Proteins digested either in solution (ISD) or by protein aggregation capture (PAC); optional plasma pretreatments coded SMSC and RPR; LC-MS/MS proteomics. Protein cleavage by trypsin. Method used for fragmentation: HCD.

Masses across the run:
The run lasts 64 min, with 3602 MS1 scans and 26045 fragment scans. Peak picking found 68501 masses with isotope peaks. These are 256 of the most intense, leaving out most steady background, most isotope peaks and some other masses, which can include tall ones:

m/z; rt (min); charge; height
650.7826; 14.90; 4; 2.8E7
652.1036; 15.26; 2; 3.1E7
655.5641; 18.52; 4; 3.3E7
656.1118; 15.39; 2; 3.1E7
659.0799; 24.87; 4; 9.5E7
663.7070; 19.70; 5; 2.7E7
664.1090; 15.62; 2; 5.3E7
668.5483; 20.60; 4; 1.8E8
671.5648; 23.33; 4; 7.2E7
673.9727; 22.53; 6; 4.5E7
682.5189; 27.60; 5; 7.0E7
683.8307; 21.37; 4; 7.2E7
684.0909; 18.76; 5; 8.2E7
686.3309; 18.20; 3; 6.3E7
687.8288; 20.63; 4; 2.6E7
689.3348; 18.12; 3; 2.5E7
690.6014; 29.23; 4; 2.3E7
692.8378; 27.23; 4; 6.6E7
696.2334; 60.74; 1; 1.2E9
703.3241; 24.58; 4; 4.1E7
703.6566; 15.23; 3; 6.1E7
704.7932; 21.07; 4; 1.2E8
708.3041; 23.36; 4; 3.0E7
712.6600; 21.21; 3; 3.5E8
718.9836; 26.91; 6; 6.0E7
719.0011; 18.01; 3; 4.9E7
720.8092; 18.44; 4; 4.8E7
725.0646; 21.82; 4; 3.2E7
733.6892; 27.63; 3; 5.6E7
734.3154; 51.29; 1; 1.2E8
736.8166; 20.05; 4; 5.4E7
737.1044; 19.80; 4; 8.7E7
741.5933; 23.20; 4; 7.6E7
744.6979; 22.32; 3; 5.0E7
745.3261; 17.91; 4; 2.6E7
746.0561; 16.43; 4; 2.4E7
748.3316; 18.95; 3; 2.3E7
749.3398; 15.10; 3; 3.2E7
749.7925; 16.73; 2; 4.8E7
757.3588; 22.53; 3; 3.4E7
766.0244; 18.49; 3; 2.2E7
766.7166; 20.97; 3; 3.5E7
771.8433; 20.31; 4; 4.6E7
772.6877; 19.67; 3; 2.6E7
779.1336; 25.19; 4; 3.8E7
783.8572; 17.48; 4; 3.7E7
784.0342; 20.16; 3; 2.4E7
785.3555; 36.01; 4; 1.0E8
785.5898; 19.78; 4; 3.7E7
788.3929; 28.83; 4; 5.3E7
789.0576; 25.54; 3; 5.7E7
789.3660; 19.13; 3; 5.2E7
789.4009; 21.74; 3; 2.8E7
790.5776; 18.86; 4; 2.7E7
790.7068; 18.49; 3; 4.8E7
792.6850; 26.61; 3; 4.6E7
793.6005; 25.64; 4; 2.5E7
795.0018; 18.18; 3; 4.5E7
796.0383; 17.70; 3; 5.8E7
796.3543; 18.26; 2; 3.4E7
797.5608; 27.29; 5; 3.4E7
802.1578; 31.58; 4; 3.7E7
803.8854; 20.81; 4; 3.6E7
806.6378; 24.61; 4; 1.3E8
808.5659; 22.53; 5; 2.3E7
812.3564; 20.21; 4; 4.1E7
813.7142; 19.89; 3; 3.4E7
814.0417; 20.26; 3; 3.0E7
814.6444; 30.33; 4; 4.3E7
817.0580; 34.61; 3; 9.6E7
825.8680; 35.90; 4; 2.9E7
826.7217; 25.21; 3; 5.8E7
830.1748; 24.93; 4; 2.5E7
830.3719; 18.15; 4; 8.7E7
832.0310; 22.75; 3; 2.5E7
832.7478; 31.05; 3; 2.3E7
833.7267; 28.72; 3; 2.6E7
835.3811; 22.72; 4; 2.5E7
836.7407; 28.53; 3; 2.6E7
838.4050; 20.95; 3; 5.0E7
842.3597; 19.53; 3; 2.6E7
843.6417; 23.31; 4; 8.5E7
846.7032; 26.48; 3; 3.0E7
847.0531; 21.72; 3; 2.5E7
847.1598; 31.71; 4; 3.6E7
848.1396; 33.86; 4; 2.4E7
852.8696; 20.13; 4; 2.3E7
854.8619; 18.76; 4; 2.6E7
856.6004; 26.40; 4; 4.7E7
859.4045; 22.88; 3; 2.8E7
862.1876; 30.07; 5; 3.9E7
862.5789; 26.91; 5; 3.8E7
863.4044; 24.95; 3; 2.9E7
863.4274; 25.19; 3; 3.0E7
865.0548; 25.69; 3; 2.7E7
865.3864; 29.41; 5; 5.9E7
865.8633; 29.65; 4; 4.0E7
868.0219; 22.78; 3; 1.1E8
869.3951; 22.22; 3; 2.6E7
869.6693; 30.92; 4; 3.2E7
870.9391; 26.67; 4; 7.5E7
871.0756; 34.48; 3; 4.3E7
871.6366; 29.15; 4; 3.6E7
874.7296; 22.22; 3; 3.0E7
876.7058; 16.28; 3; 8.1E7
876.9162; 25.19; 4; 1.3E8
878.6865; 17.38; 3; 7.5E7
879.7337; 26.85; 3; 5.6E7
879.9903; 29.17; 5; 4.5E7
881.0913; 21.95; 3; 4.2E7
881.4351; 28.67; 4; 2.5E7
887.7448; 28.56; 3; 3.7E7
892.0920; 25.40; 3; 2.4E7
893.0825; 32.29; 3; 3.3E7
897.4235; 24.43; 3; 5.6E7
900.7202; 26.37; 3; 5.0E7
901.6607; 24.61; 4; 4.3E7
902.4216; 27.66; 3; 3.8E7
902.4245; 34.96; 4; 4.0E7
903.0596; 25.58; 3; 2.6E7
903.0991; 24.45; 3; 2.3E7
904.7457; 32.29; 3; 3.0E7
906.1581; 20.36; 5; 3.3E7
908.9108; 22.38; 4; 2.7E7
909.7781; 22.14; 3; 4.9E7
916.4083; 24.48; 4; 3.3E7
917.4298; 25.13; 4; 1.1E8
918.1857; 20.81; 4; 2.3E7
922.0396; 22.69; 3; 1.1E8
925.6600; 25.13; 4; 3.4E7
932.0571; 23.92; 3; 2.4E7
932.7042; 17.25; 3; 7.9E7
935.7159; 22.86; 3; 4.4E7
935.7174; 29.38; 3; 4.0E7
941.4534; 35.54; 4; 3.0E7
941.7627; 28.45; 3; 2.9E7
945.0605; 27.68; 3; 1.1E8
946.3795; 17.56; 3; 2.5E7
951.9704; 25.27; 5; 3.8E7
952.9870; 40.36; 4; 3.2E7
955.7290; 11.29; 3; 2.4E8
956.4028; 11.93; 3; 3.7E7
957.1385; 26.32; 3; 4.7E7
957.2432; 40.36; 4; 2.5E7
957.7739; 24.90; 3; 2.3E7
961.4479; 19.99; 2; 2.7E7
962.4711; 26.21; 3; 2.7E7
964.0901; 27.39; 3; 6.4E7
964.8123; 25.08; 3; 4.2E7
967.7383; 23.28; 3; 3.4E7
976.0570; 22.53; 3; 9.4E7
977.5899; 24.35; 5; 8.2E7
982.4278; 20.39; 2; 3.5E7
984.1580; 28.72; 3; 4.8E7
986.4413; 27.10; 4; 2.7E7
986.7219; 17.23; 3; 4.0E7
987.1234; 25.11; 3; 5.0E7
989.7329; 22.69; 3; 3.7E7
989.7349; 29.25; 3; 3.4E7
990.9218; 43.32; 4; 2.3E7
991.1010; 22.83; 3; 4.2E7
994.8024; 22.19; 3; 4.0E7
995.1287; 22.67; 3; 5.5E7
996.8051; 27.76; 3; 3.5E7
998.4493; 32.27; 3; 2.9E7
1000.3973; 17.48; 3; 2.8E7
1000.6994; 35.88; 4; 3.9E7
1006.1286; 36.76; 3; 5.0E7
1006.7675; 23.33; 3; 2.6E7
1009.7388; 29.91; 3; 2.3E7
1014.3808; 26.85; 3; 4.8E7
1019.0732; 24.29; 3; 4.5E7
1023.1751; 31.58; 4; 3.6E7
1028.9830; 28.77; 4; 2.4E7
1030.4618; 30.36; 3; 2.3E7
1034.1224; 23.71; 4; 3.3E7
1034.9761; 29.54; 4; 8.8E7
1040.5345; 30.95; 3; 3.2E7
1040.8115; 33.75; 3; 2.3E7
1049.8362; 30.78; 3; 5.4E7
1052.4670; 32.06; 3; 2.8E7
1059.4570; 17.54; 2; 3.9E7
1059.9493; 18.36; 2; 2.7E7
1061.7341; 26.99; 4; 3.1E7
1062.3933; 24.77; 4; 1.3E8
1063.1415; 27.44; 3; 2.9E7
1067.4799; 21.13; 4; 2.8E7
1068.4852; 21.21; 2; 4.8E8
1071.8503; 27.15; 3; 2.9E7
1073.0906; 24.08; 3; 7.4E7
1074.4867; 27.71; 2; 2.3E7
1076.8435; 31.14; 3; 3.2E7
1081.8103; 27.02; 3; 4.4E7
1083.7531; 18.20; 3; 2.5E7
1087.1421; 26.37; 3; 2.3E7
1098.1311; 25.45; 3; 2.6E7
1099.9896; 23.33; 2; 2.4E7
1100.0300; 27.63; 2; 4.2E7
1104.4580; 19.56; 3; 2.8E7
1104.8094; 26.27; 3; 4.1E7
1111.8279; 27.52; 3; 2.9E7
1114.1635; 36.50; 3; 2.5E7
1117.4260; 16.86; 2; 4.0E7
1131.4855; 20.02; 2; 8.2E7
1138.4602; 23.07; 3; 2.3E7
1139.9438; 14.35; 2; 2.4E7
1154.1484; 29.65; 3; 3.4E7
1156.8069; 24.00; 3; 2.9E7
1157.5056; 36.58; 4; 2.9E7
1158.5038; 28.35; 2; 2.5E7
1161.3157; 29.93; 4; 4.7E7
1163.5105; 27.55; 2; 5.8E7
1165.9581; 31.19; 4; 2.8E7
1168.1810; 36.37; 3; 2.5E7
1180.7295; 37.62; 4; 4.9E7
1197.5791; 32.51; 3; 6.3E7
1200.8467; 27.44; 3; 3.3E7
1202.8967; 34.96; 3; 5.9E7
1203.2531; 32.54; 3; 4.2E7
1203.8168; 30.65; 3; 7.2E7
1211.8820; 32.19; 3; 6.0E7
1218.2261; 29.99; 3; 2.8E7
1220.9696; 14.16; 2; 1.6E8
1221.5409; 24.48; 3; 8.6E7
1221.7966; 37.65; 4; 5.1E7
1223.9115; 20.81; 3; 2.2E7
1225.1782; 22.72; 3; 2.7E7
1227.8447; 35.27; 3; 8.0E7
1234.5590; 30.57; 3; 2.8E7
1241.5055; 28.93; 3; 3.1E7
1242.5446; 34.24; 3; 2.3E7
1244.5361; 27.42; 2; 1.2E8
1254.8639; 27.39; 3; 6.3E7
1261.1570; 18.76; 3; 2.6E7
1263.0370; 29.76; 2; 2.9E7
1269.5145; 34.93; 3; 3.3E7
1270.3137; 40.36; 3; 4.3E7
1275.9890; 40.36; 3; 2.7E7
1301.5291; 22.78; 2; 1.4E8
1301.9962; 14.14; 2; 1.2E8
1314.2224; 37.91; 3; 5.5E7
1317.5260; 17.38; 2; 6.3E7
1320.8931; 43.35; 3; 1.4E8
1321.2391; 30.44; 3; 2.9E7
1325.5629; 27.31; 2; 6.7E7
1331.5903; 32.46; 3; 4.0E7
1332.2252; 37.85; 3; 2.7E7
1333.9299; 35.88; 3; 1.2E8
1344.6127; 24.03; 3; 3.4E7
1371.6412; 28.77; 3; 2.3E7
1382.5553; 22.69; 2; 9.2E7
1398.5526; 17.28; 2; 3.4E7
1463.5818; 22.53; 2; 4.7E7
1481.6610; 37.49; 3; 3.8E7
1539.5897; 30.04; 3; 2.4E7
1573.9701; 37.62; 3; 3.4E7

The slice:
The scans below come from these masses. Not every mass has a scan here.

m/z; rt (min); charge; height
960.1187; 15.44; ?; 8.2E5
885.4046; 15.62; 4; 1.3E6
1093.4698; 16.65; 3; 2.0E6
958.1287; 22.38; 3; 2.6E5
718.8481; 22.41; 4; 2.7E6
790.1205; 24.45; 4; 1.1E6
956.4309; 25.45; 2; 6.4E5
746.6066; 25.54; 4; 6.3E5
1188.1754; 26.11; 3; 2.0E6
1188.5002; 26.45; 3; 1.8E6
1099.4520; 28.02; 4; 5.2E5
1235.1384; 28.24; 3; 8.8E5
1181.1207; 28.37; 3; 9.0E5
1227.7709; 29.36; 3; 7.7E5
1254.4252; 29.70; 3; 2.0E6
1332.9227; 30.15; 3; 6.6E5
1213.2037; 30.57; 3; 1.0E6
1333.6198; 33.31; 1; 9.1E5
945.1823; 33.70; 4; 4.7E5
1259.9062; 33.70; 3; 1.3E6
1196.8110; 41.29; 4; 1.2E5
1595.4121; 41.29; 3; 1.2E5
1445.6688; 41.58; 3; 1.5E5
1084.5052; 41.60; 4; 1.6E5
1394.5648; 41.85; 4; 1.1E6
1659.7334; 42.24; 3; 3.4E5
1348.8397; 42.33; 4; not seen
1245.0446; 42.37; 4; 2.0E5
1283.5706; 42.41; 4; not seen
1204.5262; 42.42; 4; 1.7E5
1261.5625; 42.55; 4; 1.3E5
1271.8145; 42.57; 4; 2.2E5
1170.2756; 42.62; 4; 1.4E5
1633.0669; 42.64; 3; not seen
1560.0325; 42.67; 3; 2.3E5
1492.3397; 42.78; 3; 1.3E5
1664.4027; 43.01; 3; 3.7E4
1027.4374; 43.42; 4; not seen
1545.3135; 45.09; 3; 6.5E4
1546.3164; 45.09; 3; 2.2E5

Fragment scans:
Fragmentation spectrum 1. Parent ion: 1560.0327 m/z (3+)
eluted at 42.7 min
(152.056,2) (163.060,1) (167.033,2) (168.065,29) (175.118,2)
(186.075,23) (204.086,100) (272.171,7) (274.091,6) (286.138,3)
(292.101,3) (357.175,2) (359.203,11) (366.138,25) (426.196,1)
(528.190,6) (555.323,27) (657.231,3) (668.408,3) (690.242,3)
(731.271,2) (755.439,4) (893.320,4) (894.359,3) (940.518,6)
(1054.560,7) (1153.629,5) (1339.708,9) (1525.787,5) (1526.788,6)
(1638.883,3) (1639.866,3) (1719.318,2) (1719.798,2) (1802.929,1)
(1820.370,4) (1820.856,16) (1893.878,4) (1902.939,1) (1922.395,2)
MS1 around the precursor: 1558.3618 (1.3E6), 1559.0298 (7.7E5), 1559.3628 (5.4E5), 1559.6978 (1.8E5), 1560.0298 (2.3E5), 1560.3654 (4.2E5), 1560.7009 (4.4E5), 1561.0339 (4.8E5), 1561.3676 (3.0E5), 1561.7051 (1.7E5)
Likeliest peptide: no peptide assigned

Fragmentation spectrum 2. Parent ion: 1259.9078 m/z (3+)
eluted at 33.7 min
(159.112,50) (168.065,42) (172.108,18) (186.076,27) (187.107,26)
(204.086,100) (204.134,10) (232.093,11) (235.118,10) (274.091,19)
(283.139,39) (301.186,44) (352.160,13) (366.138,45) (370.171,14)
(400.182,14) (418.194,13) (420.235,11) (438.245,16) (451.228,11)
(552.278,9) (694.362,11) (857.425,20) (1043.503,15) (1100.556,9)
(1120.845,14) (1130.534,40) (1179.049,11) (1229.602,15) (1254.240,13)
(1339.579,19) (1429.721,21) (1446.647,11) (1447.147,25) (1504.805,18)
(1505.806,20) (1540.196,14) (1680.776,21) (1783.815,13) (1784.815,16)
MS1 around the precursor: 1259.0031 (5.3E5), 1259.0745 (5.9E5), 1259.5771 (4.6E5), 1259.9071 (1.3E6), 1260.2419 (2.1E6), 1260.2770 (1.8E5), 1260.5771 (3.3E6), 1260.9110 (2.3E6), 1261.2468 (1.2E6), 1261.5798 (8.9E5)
Likeliest peptide: SVSGSPGQSVTISC[Carbamidomethyl]TGTSSDVGGYNYVSWYQQHPGK
Match confidence: fairly high
Other contenders: n/a
Explained peaks: 159.112 a2 | 187.107 b2 | 204.134 y2 | 232.093 int SGS | 235.118 int HP | 283.139 int PGQ | 301.186 y3 | 370.171 int SPGQ | 400.182 b5-18 | 418.194 b5 | 420.235 y4-18 | 438.245 y4 | 694.362 y6 | 857.425 y7 | 1043.503 y8 | 1100.556 b12 | 1130.534 y9 | 1229.602 y10 | 1254.240 parent-17^3 | 1339.579 y24^2 | 1446.647 y26^2 | 1447.147 y26^2 isotope | 1680.776 y31^2 | 1783.815 y15 | 1784.815 y15 isotope

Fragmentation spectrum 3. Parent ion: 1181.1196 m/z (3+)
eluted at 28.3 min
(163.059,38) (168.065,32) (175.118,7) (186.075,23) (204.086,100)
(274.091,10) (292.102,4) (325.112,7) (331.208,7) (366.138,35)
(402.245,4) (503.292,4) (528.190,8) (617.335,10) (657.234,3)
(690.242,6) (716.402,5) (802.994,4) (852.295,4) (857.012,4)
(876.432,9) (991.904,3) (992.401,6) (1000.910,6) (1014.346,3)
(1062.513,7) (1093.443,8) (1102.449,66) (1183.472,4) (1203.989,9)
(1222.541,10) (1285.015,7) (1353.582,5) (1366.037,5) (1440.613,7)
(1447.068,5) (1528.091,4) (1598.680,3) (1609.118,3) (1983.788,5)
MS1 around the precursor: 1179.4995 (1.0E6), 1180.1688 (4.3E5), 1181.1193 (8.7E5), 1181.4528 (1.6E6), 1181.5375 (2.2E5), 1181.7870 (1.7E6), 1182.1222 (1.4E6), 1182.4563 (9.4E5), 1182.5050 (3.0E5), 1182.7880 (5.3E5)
Likeliest peptide: QC[Carbamidomethyl]NGTSMC[Carbamidomethyl]WC[Carbamidomethyl]VNTAGVR plus an N-glycan near 1541 Da; its composition is open
Match confidence: fairly high
Other contenders: n/a
Explained peaks: 168.065 HexNAc-2H2O oxonium | 175.118 y1 | 186.075 HexNAc-H2O oxonium | 204.086 HexNAc oxonium | 331.208 y3 | 366.138 HexHexNAc oxonium | 402.245 y4 | 503.292 y5 | 528.190 Hex2HexNAc oxonium | 617.335 y6 | 716.402 y7 | 802.994 Y2^3 | 857.012 Y3^3 | 876.432 y8 | 1000.910 Y0^2 | 1062.513 y9 | 1102.449 Y1^2 | 1203.989 Y2^2 | 1222.541 y10 | 1285.015 Y3^2 | 1353.582 y11 | 1366.037 Y4^2 | 1440.613 y12 | 1447.068 Y5^2 | 1598.680 y14

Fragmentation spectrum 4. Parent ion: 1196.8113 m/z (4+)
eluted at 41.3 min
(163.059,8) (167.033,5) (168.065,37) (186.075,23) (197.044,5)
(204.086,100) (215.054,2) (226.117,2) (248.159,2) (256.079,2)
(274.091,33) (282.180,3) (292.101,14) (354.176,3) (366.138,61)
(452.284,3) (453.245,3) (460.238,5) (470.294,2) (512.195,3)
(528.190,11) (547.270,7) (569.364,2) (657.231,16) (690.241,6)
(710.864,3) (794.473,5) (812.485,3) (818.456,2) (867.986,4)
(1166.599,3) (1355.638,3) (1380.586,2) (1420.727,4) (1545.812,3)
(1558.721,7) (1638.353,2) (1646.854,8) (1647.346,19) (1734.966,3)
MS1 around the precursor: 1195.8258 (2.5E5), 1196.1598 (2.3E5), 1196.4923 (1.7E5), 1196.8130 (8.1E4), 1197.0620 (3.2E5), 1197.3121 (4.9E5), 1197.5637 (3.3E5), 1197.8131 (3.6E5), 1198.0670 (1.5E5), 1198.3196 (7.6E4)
Likeliest peptide: no peptide assigned

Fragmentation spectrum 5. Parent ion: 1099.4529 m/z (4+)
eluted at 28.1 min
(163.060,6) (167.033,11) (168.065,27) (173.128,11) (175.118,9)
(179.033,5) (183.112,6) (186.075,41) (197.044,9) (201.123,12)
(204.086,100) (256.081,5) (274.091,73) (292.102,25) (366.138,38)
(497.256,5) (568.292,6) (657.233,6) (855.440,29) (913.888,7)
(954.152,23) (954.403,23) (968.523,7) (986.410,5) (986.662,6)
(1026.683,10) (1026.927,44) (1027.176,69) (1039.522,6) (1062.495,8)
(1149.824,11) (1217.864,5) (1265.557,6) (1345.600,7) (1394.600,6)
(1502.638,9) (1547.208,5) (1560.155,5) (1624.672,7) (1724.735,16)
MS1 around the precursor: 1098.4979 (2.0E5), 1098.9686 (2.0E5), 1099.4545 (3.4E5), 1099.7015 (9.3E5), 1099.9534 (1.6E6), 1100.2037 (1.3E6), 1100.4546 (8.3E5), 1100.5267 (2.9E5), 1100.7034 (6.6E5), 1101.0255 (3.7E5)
Likeliest peptide: no reliable match

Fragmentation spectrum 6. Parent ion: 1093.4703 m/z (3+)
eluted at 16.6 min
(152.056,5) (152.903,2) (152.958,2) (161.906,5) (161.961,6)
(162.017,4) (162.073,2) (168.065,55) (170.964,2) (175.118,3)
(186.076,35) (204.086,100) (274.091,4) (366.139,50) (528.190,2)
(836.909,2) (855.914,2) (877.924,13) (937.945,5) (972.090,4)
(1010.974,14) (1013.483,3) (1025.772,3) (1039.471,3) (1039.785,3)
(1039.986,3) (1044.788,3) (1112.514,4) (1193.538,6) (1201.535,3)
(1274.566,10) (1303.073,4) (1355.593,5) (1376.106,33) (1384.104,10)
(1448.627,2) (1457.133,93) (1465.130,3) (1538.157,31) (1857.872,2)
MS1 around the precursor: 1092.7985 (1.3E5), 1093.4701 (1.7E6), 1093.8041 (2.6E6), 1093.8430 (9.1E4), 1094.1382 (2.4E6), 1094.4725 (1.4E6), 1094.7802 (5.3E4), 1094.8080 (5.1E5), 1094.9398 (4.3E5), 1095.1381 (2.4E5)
Likeliest peptide: no peptide assigned

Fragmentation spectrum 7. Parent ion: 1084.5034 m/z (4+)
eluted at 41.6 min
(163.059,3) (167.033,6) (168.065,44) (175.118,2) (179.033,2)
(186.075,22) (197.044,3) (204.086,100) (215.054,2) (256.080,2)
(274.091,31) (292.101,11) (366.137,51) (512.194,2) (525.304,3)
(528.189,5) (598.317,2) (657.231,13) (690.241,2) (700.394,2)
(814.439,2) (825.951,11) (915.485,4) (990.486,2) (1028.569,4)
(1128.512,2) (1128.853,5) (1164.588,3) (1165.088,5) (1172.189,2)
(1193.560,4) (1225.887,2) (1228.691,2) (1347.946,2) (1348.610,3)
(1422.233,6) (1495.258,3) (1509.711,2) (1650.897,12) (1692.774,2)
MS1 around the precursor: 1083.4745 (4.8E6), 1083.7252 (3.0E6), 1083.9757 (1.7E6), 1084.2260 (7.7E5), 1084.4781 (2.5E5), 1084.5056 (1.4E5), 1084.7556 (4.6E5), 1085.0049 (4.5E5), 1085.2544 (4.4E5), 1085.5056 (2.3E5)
Likeliest peptide: SN[Glycan:HexNAc3Hex4Fuc1NeuAc1]YTPITNVPPEVTVLTNSPVELR
Match confidence: fairly high
Other contenders: n/a
Explained peaks: 168.065 HexNAc-2H2O oxonium | 175.118 y1 | 186.075 HexNAc-H2O oxonium | 204.086 HexNAc oxonium | 274.091 NeuAc-H2O oxonium | 292.101 NeuAc oxonium | 366.137 HexHexNAc oxonium | 512.194 HexHexNAcFuc oxonium | 525.304 int PITNV | 528.189 Hex2HexNAc oxonium | 657.231 HexHexNAcNeuAc oxonium | 700.394 y6 | 814.439 y7 | 825.951 y15^2 | 915.485 y8 | 990.486 b9 | 1028.569 y9 | 1228.691 y11 | 1422.233 Y1^2 | 1495.258 Y1+Fuc^2 | 1650.897 y15

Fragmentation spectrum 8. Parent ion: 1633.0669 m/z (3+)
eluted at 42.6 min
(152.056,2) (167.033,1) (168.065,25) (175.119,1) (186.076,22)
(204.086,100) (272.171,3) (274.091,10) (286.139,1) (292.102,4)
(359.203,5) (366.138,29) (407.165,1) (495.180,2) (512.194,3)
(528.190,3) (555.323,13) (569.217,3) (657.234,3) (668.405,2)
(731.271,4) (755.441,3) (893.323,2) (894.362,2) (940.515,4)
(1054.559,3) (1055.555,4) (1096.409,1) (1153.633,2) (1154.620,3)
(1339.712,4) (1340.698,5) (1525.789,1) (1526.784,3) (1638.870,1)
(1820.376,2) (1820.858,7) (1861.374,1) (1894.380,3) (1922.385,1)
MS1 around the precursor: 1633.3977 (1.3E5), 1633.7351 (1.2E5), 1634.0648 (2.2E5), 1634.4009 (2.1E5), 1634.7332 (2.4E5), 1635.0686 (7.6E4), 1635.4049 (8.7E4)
Likeliest peptide: not identified

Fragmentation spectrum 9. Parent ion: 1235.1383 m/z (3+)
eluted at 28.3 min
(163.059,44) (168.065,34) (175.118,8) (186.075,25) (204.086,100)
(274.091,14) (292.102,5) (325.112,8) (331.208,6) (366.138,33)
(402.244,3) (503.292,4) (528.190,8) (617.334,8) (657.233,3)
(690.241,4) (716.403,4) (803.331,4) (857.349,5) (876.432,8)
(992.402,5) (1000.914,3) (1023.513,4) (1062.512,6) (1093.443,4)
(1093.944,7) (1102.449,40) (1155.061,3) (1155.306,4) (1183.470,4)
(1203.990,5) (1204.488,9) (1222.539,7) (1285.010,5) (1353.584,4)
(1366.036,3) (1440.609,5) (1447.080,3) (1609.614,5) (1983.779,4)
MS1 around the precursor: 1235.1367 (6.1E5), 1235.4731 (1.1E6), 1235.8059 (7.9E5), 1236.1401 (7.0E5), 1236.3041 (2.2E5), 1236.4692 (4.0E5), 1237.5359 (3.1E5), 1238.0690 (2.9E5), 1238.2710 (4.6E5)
Likeliest peptide: QC[Carbamidomethyl]NGTSMC[Carbamidomethyl]WC[Carbamidomethyl]VNTAGVR with an N-glycan of about 1703 Da, composition not settled
Match confidence: fairly high
Other contenders: n/a
Explained peaks: 168.065 HexNAc-2H2O oxonium | 175.118 y1 | 186.075 HexNAc-H2O oxonium | 204.086 HexNAc oxonium | 331.208 y3 | 366.138 HexHexNAc oxonium | 402.244 y4 | 503.292 y5 | 528.190 Hex2HexNAc oxonium | 617.334 y6 | 716.403 y7 | 876.432 y8 | 1000.914 Y0^2 | 1062.512 y9 | 1102.449 Y1^2 | 1203.990 Y2^2 | 1204.488 Y2^2 isotope | 1222.539 y10 | 1285.010 Y3^2 | 1353.584 y11 | 1366.036 Y4^2 | 1440.609 y12

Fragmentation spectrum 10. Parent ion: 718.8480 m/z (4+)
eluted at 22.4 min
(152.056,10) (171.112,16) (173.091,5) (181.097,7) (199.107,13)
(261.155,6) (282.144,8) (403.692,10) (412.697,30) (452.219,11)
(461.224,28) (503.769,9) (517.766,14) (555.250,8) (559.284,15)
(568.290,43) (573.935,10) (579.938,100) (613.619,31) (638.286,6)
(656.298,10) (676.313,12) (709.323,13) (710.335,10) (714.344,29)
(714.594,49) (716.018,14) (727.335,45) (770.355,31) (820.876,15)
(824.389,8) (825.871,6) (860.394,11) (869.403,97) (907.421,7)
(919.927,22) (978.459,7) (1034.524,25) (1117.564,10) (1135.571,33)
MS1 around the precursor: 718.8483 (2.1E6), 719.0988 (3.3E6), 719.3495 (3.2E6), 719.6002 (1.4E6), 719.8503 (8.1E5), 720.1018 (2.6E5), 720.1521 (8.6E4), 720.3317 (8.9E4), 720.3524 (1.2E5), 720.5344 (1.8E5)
Likeliest peptide: ATGSTHTAPPITPTTSGTSQAHSSFSTNK
Match confidence: high
Other contenders: n/a
Explained peaks: 171.112 int TP-28 | 173.091 b2 | 181.097 int TP-18 | 199.107 int TP | 261.155 y2 | 403.692 b9-18^2 | 412.697 b9^2 | 452.219 b10-18^2 | 461.224 b10^2 | 517.766 b11^2 | 555.250 b6 | 559.284 b12-18^2 | 568.290 b12^2 | 579.938 y17^3 | 613.619 y18^3 | 638.286 b7-18 | 656.298 b7 | 676.313 y13^2 | 709.323 b8-18 | 714.344 parent-18^4 | 714.594 parent-17^4 | 716.018 y21^3 | 727.335 b8 | 820.876 y16^2 | 824.389 b9 | 860.394 y17-18^2 | 869.403 y17^2 | 907.421 y8 | 919.927 y18^2 | 978.459 y9 | 1034.524 b11 | 1117.564 b12-18 | 1135.571 b12

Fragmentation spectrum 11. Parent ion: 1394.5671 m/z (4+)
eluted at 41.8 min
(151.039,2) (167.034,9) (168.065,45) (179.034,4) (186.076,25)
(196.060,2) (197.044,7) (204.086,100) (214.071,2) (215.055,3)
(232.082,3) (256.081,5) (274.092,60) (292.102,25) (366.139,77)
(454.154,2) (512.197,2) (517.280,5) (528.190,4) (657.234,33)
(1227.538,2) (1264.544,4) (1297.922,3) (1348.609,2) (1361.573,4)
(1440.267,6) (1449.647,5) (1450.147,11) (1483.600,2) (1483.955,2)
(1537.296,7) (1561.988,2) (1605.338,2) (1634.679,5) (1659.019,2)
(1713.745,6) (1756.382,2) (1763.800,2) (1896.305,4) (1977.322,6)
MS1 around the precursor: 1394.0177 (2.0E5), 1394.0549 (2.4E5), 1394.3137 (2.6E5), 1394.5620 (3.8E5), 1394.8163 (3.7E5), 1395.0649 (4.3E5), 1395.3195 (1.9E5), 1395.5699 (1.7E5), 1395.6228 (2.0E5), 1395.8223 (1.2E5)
Likeliest peptide: no reliable match

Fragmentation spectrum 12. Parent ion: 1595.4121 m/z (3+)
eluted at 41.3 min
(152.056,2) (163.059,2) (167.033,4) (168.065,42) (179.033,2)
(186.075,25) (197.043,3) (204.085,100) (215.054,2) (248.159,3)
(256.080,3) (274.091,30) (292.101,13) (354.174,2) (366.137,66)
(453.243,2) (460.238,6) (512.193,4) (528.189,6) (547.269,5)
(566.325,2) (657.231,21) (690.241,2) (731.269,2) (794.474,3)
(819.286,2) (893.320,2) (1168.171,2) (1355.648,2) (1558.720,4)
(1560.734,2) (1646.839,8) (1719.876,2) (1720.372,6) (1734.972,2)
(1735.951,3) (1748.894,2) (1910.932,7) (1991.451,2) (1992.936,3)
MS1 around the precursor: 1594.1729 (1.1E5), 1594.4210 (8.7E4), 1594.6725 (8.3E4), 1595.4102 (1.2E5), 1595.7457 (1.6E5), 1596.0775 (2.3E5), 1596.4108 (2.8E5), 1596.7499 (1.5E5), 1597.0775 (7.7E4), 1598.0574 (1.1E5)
Likeliest peptide: no confident match

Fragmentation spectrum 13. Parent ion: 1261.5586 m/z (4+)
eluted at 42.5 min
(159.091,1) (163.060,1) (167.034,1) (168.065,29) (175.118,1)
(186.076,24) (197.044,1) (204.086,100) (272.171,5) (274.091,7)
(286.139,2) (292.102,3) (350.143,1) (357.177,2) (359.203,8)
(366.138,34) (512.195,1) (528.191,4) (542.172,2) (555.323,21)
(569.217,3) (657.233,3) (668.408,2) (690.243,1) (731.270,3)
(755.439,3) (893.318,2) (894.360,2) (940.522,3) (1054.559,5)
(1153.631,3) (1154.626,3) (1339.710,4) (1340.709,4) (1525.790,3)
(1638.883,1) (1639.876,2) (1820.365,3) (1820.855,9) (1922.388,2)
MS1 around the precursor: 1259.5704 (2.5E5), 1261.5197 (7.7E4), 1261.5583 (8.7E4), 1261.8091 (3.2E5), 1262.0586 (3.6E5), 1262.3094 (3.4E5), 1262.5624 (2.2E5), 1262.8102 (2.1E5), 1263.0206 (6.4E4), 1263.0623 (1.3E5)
Likeliest peptide: none found

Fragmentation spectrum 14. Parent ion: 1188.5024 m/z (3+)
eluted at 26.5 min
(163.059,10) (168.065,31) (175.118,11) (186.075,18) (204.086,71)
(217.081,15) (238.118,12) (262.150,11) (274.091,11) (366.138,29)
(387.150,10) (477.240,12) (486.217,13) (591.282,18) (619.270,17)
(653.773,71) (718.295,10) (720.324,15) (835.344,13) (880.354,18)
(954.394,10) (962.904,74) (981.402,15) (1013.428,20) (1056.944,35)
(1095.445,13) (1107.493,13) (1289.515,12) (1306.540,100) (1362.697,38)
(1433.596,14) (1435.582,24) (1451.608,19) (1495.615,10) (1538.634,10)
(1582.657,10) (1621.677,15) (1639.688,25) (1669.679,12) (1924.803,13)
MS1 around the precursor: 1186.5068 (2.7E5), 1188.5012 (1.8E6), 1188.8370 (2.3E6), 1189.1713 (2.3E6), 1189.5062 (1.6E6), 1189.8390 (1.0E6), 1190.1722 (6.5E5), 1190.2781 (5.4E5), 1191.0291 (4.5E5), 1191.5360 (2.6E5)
Likeliest peptide: SETSVAN[Deamidated]GSQSESSVSTPSASFEPNNTC[Carbamidomethyl]ENSQSR
Match confidence: fairly high
Other contenders: n/a
Explained peaks: 175.118 y1 | 217.081 b2 | 262.150 y2 | 387.150 b4-18 | 477.240 y4 | 486.217 b5-18 | 591.282 y5 | 619.270 int PSASFE | 653.773 y11^2 | 718.295 y12^2 | 720.324 y6 | 835.344 y14^2 | 880.354 y7 | 954.394 y17-17^2 | 962.904 y17^2 | 981.402 y8 | 1013.428 y18^2 | 1056.944 y19^2 | 1095.445 y9 | 1289.515 y11-17 | 1306.540 y11 | 1433.596 b15-18 | 1435.582 y12 | 1451.608 b15 | 1538.634 b16 | 1582.657 y13 | 1621.677 b17-18 | 1639.688 b17 | 1669.679 y14 | 1924.803 y17

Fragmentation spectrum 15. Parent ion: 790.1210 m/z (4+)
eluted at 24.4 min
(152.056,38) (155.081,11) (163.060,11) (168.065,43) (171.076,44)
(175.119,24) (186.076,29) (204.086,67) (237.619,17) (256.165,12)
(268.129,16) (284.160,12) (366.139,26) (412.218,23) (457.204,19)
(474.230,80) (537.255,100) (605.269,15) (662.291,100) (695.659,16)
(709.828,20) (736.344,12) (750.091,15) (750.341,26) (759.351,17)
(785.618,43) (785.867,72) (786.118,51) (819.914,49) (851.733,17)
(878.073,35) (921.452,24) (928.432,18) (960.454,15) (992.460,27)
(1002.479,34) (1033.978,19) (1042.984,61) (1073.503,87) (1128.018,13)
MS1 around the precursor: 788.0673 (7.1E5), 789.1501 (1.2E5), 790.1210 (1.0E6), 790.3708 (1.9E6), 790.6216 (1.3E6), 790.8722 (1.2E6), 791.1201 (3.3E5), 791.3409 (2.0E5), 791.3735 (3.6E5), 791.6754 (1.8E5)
Likeliest peptide: GGAGPP[Oxidation]GP[Oxidation]EGGKGAAGPP[Oxidation]GPP[Oxidation]GAAGTP[Oxidation]GLQGMP[Oxidation]GER
Match confidence: very low
Other contenders: GGAGPP[Oxidation]GPEGGKGAAGP[Oxidation]P[Oxidation]GPP[Oxidation]GAAGTP[Oxidation]GLQGMP[Oxidation]GER (very low)
The doubt is over which residue is modified.
Explained peaks for the first candidate: 155.081 int GP | 171.076 int P[Oxidation]G | 175.119 y1 | 237.619 y4^2 | 268.129 int GPP[Oxidation] | 284.160 int P[Oxidation]GL | 412.218 int P[Oxidation]GLQ | 457.204 y4-17 | 474.230 y4 | 537.255 y10^2 | 605.269 y5 | 662.291 y6 | 750.341 b19-18^2 | 759.351 b19^2 | 785.618 parent-18^4 | 785.867 parent-17^4 | 786.118 parent-17^4 isotope | 928.432 b23^2 | 960.454 y9 | 992.460 b25^2 | 1033.978 b26-18^2 | 1042.984 b26^2 | 1073.503 y10 | 1128.018 b28^2

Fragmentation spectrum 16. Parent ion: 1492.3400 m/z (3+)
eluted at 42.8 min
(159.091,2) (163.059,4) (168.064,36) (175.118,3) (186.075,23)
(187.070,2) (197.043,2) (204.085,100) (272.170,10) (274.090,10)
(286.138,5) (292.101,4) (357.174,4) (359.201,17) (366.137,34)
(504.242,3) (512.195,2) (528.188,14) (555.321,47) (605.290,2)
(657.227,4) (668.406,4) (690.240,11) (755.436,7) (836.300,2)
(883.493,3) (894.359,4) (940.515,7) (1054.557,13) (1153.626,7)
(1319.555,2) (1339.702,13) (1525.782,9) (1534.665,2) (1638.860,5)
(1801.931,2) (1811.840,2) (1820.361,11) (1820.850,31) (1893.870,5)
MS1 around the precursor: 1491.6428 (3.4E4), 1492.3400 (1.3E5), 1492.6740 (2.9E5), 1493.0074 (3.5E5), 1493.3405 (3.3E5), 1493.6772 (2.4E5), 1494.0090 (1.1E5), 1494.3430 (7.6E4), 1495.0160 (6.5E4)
Likeliest peptide: no reliable match

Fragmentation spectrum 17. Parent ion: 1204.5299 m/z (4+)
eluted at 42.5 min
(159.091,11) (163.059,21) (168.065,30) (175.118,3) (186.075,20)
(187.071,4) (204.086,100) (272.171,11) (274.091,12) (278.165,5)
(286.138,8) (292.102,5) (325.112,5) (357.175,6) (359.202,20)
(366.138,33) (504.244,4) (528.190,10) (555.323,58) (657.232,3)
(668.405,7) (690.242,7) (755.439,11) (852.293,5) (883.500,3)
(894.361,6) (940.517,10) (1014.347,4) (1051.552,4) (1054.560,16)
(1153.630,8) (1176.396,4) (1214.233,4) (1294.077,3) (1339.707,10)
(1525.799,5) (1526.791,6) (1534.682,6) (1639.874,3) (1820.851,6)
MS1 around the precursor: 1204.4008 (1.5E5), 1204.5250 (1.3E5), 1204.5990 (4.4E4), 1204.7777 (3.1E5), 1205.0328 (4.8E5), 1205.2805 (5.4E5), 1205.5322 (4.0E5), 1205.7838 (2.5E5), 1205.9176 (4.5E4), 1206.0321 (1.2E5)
Likeliest peptide: unidentified

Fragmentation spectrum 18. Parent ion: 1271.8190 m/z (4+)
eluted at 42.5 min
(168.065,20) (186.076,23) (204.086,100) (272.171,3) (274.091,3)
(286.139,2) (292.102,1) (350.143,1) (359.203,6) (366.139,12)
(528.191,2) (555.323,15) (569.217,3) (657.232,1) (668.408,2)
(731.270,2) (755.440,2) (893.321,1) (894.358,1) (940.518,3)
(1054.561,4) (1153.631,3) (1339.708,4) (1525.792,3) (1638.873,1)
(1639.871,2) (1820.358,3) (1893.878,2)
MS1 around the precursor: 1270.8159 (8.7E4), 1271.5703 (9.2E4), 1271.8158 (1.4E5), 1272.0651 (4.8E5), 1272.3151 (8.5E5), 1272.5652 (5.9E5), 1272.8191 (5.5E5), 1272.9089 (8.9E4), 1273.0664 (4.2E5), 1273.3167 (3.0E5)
Likeliest peptide: unidentified

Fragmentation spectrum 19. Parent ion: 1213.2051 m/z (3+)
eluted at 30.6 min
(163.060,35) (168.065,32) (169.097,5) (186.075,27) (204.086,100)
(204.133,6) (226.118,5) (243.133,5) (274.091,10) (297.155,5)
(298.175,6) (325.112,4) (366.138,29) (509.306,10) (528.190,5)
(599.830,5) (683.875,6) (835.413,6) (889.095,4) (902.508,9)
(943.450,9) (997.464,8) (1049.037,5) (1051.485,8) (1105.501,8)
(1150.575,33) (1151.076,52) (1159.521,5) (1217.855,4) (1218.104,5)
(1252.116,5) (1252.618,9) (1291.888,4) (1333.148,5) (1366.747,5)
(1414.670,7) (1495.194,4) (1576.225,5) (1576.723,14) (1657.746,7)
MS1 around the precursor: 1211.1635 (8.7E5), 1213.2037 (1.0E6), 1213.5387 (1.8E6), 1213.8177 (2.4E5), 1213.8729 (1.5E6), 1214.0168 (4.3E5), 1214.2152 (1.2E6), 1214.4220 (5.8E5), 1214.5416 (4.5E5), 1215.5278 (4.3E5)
Likeliest peptide: unidentified

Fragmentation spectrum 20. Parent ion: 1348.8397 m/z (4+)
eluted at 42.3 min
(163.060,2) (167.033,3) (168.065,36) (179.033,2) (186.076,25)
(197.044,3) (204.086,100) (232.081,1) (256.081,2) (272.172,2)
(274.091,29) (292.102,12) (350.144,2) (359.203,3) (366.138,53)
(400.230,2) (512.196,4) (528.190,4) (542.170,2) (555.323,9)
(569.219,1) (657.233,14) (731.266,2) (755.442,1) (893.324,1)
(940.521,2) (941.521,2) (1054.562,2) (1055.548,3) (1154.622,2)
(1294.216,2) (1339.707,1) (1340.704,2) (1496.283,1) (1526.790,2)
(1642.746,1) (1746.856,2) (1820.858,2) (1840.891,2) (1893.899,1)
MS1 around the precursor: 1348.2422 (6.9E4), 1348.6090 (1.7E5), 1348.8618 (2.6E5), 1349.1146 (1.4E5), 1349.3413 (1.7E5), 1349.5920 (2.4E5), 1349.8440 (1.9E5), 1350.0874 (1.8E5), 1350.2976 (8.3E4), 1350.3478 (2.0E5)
Likeliest peptide: not identified

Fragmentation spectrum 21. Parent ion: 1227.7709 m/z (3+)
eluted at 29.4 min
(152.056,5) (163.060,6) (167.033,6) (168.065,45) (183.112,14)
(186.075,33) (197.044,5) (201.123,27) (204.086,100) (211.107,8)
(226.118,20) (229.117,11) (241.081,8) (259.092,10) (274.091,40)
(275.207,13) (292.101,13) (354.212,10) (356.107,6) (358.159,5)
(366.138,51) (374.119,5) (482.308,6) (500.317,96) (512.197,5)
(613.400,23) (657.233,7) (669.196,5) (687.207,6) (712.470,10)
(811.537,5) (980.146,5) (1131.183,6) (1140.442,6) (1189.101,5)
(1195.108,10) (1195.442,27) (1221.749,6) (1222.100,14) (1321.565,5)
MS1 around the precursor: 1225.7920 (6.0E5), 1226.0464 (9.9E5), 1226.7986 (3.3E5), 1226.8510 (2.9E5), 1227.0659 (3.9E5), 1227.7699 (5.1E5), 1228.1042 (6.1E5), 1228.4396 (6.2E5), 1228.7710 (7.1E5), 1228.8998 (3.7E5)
Likeliest peptide: EVEEDS[Phospho]EDEEMSEDEEDDS[Phospho]S[Phospho]GEEVVIPQKK
Match confidence: very low
Other contenders: EVEEDS[Phospho]EDEEMS[Phospho]EDEEDDSS[Phospho]GEEVVIPQKK (very low); EVEEDS[Phospho]EDEEMS[Phospho]EDEEDDS[Phospho]SGEEVVIPQKK (very low)
The doubt is over which residue is modified.
Explained peaks for the first candidate: 201.123 a2 | 211.107 b2-18 | 229.117 b2 | 275.207 y2 | 354.212 int PQK | 356.107 int EED-18 | 358.159 b3 | 374.119 int EED | 482.308 y4-18 | 500.317 y4 | 613.400 y5 | 712.470 y6 | 811.537 y7 | 1140.442 y19^2 | 1195.108 parent-98^3 | 1195.442 parent-98^3 isotope | 1222.100 parent-17^3

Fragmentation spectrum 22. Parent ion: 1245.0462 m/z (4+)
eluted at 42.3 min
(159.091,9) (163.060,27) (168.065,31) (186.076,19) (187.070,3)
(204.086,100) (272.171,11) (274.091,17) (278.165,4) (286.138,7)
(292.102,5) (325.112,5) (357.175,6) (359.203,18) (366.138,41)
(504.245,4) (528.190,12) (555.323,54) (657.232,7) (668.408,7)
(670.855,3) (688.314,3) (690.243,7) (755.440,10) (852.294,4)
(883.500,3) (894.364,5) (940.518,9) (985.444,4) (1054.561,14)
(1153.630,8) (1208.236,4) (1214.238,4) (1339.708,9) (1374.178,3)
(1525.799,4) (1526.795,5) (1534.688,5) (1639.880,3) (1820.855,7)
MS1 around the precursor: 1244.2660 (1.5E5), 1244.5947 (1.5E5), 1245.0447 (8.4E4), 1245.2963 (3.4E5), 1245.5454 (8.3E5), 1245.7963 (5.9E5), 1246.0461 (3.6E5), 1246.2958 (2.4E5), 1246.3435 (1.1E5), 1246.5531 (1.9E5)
Likeliest peptide: not identified

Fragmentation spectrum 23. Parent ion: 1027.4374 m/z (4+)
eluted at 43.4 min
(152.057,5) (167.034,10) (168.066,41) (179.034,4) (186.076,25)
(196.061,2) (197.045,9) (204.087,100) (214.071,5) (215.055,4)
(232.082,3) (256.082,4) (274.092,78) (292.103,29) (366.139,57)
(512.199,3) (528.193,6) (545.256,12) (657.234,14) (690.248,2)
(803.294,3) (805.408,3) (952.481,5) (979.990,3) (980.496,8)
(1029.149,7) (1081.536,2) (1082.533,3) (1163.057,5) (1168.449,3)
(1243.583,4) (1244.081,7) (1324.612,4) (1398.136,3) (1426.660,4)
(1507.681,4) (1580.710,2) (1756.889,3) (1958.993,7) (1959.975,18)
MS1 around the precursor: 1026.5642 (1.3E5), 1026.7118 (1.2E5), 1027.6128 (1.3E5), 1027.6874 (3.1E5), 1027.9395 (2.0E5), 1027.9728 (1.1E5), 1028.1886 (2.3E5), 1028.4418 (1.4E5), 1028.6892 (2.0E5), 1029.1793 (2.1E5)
Likeliest peptide: YLGN[Glycan:HexNAc4Hex5Fuc1NeuAc2]ATAIFFLPDEGK
Match confidence: fairly high
Other contenders: n/a
Explained peaks: 168.066 HexNAc-2H2O oxonium | 186.076 HexNAc-H2O oxonium | 204.087 HexNAc oxonium | 274.092 NeuAc-H2O oxonium | 292.103 NeuAc oxonium | 366.139 HexHexNAc oxonium | 512.199 HexHexNAcFuc oxonium | 528.193 Hex2HexNAc oxonium | 545.256 y5 | 657.234 HexHexNAcNeuAc oxonium | 805.408 y7 | 952.481 y8 | 979.990 Y1^2 | 1081.536 b10-17 | 1243.583 Y4^2 | 1244.081 Y4^2 isotope | 1324.612 Y5^2 | 1958.993 Y1

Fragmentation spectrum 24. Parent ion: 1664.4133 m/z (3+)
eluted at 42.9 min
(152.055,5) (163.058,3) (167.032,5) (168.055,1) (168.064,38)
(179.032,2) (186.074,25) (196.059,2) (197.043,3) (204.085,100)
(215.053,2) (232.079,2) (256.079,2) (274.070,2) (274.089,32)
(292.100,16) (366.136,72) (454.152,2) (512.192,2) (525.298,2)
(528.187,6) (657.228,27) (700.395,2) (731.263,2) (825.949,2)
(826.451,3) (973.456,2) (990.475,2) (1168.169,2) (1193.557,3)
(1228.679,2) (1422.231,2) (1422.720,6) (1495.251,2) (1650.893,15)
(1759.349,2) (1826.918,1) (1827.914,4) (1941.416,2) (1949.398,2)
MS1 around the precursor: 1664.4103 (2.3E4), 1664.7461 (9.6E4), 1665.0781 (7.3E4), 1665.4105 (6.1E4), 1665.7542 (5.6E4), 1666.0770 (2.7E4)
Likeliest peptide: unassigned

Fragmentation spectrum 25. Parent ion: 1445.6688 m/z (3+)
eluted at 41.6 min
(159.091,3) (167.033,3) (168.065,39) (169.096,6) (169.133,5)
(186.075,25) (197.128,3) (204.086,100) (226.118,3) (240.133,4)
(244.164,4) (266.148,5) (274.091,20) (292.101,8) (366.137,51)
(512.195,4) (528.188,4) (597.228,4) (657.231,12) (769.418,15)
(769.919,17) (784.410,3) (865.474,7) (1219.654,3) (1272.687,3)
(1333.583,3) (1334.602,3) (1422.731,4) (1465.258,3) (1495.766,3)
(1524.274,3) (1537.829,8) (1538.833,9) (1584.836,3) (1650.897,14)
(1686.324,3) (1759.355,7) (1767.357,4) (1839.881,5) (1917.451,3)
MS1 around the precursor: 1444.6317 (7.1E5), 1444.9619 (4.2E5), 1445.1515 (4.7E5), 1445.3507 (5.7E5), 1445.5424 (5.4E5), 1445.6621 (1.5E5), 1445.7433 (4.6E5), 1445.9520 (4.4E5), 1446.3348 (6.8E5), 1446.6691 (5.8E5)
Likeliest peptide: no confident match

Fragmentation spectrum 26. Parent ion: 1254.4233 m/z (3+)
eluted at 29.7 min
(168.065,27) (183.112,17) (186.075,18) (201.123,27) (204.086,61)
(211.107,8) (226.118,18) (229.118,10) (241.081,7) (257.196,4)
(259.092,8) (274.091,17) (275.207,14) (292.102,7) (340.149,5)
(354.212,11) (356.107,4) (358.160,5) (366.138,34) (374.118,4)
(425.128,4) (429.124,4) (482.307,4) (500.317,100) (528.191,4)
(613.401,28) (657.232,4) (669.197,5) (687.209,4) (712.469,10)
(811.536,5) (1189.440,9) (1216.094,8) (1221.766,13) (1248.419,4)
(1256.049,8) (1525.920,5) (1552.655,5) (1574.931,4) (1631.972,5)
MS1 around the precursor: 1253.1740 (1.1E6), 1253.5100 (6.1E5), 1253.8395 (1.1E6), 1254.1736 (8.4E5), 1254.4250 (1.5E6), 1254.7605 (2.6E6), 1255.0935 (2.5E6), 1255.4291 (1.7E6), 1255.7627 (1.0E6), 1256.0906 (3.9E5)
Likeliest peptide: EVEEDS[Phospho]EDEEMS[Phospho]EDEEDDS[Phospho]S[Phospho]GEEVVIPQKK
Match confidence: low
Other contenders: n/a
Explained peaks: 201.123 a2 | 211.107 b2-18 | 226.118 int PQ | 229.118 b2 | 241.081 int EE-18 | 257.196 y2-18 | 259.092 int EE | 275.207 y2 | 340.149 b3-18 | 354.212 int PQK | 356.107 int EED-18 | 358.160 b3 | 374.118 int EED | 482.307 y4-18 | 500.317 y4 | 613.401 y5 | 712.469 y6 | 811.536 y7 | 1221.766 parent-98^3 | 1248.419 parent-18^3

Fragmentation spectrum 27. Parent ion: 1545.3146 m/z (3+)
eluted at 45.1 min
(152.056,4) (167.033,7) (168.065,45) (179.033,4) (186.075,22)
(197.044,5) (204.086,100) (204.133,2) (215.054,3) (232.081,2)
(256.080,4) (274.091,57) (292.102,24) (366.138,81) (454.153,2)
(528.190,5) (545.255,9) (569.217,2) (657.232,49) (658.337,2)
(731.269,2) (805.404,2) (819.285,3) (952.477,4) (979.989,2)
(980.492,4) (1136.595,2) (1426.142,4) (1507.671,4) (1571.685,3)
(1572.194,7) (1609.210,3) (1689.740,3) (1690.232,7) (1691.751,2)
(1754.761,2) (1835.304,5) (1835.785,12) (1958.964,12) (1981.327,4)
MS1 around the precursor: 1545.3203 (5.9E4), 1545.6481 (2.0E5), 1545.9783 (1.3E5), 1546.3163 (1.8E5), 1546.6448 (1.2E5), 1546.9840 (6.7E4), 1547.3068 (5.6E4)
Likeliest peptide: no confident match

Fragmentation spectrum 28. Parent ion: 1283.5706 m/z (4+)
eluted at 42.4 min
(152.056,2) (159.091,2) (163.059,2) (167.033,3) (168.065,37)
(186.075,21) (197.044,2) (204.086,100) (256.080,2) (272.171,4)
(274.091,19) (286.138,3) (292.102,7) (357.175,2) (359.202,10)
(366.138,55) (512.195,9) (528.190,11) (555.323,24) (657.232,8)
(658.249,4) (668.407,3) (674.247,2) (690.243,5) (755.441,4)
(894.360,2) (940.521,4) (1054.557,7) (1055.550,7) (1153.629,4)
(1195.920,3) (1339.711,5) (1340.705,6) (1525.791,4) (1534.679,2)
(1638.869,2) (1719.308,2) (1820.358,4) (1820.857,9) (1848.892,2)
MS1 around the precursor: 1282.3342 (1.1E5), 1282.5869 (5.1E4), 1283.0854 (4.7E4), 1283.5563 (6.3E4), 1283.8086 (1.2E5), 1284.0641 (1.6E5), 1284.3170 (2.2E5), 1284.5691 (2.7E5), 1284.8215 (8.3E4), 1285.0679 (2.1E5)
Likeliest peptide: unidentified

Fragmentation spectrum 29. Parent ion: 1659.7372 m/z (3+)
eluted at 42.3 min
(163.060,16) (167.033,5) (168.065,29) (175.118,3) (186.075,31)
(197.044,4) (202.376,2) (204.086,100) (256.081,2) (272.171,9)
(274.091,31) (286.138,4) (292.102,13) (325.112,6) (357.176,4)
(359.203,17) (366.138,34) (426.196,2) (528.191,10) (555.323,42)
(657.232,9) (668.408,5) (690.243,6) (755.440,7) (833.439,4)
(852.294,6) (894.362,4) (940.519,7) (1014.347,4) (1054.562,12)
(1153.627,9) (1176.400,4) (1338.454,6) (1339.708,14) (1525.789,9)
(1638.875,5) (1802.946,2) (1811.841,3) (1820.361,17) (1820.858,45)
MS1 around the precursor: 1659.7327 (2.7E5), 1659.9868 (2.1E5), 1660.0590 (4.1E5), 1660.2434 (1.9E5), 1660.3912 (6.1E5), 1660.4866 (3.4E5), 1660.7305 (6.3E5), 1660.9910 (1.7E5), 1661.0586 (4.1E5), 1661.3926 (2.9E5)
Likeliest peptide: no reliable match

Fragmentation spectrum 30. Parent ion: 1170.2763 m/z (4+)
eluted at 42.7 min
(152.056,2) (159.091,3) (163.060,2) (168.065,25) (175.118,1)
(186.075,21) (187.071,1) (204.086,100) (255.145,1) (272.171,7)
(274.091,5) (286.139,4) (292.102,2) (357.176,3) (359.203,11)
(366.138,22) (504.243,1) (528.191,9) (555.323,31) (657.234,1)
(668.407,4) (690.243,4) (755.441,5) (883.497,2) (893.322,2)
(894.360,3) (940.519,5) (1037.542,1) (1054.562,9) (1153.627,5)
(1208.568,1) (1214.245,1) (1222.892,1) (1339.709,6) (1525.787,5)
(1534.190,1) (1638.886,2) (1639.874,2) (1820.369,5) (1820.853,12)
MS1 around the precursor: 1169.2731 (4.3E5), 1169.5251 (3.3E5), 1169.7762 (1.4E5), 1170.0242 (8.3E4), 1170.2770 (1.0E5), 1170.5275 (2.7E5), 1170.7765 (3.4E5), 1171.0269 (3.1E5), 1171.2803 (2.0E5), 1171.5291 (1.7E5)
Likeliest peptide: no peptide assigned

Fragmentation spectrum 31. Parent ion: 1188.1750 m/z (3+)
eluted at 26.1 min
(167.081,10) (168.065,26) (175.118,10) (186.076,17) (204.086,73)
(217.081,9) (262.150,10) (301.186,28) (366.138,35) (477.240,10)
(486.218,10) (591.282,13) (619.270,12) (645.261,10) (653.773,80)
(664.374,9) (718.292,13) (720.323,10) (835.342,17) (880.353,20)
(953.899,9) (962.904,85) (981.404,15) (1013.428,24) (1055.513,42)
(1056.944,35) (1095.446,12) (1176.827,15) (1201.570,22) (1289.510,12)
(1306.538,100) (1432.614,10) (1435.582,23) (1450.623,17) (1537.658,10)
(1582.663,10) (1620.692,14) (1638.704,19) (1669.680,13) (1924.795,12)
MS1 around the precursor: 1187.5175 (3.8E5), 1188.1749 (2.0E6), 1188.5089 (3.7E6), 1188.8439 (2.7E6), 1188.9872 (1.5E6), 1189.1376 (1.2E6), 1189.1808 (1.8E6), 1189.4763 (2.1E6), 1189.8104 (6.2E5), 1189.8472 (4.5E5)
Compared with scan 14, this peptide measures about 0.98 Da lighter. Recurring here: that scan's y12, y12^2, y14, y14^2, y17, y17^2, y18^2 and y19^2. Shifted by that mass: that scan's b15 to 1450.623, b16 to 1537.658, b17 to 1638.704.
Likeliest peptide: SETSVANGSQSESSVSTPSASFEPNNTC[Carbamidomethyl]ENSQSR
Match confidence: fairly high
Other contenders: n/a
Explained peaks: 175.118 y1 | 217.081 b2 | 262.150 y2 | 477.240 y4 | 486.218 b5-18 | 591.282 y5 | 619.270 int PSASFE | 645.261 y11-17^2 | 653.773 y11^2 | 718.292 y12^2 | 720.323 y6 | 835.342 y14^2 | 880.353 y7 | 953.899 y17-18^2 | 962.904 y17^2 | 981.404 y8 | 1013.428 y18^2 | 1056.944 y19^2 | 1095.446 y9 | 1289.510 y11-17 | 1306.538 y11 | 1432.614 b15-18 | 1435.582 y12 | 1450.623 b15 | 1537.658 b16 | 1620.692 b17-18 | 1638.704 b17 | 1669.680 y14 | 1924.795 y17

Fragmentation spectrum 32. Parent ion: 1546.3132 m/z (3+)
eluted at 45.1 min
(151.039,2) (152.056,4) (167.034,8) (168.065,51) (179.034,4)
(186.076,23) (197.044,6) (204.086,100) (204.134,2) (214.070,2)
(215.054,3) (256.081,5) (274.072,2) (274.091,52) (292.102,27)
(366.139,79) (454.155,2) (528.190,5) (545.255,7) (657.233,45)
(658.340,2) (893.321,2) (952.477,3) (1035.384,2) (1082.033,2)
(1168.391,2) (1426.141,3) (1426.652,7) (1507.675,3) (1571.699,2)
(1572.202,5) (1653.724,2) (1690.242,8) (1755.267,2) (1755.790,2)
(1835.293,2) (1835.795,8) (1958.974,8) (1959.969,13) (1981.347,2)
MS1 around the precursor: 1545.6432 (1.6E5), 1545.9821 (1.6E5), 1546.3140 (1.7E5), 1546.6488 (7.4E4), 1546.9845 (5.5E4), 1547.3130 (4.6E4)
Likeliest peptide: unassigned

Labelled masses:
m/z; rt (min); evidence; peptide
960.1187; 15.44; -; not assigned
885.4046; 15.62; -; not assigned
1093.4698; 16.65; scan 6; not assigned
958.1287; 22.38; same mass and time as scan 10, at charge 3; ATGSTHTAPPITPTTSGTSQAHSSFSTNK
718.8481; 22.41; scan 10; ATGSTHTAPPITPTTSGTSQAHSSFSTNK
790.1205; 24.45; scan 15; GGAGPP[Oxidation]GP[Oxidation]EGGKGAAGPP[Oxidation]GPP[Oxidation]GAAGTP[Oxidation]GLQGMP[Oxidation]GER (only a guess)
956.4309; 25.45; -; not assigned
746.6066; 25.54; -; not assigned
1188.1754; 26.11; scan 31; SETSVANGSQSESSVSTPSASFEPNNTC[Carbamidomethyl]ENSQSR
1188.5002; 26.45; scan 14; SETSVAN[Deamidated]GSQSESSVSTPSASFEPNNTC[Carbamidomethyl]ENSQSR
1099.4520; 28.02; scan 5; not assigned
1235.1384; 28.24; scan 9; QC[Carbamidomethyl]NGTSMC[Carbamidomethyl]WC[Carbamidomethyl]VNTAGVR, glycosylated (about 1703 Da of glycan, composition uncertain)
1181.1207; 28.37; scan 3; QC[Carbamidomethyl]NGTSMC[Carbamidomethyl]WC[Carbamidomethyl]VNTAGVR plus an N-glycan near 1541 Da; its composition is open
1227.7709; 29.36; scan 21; EVEEDS[Phospho]EDEEMSEDEEDDS[Phospho]S[Phospho]GEEVVIPQKK (only a guess)
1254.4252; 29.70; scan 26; EVEEDS[Phospho]EDEEMS[Phospho]EDEEDDS[Phospho]S[Phospho]GEEVVIPQKK (only a guess)
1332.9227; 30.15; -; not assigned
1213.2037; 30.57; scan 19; not assigned
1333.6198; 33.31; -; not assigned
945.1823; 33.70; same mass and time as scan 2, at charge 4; SVSGSPGQSVTISC[Carbamidomethyl]TGTSSDVGGYNYVSWYQQHPGK
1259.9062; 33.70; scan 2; SVSGSPGQSVTISC[Carbamidomethyl]TGTSSDVGGYNYVSWYQQHPGK
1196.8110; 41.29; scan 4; not assigned
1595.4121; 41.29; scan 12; not assigned
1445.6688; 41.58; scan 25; not assigned
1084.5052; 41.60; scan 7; SN[Glycan:HexNAc3Hex4Fuc1NeuAc1]YTPITNVPPEVTVLTNSPVELR
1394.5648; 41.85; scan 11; not assigned
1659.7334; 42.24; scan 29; not assigned
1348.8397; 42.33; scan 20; not assigned
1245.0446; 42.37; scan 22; not assigned
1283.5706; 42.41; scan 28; not assigned
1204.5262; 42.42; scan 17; not assigned
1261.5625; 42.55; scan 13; not assigned
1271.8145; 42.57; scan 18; not assigned
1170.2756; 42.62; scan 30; not assigned
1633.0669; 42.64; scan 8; not assigned
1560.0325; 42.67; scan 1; not assigned
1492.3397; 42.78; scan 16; not assigned
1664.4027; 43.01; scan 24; not assigned
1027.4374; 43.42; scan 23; YLGN[Glycan:HexNAc4Hex5Fuc1NeuAc2]ATAIFFLPDEGK
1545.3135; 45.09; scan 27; not assigned
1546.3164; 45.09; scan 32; not assigned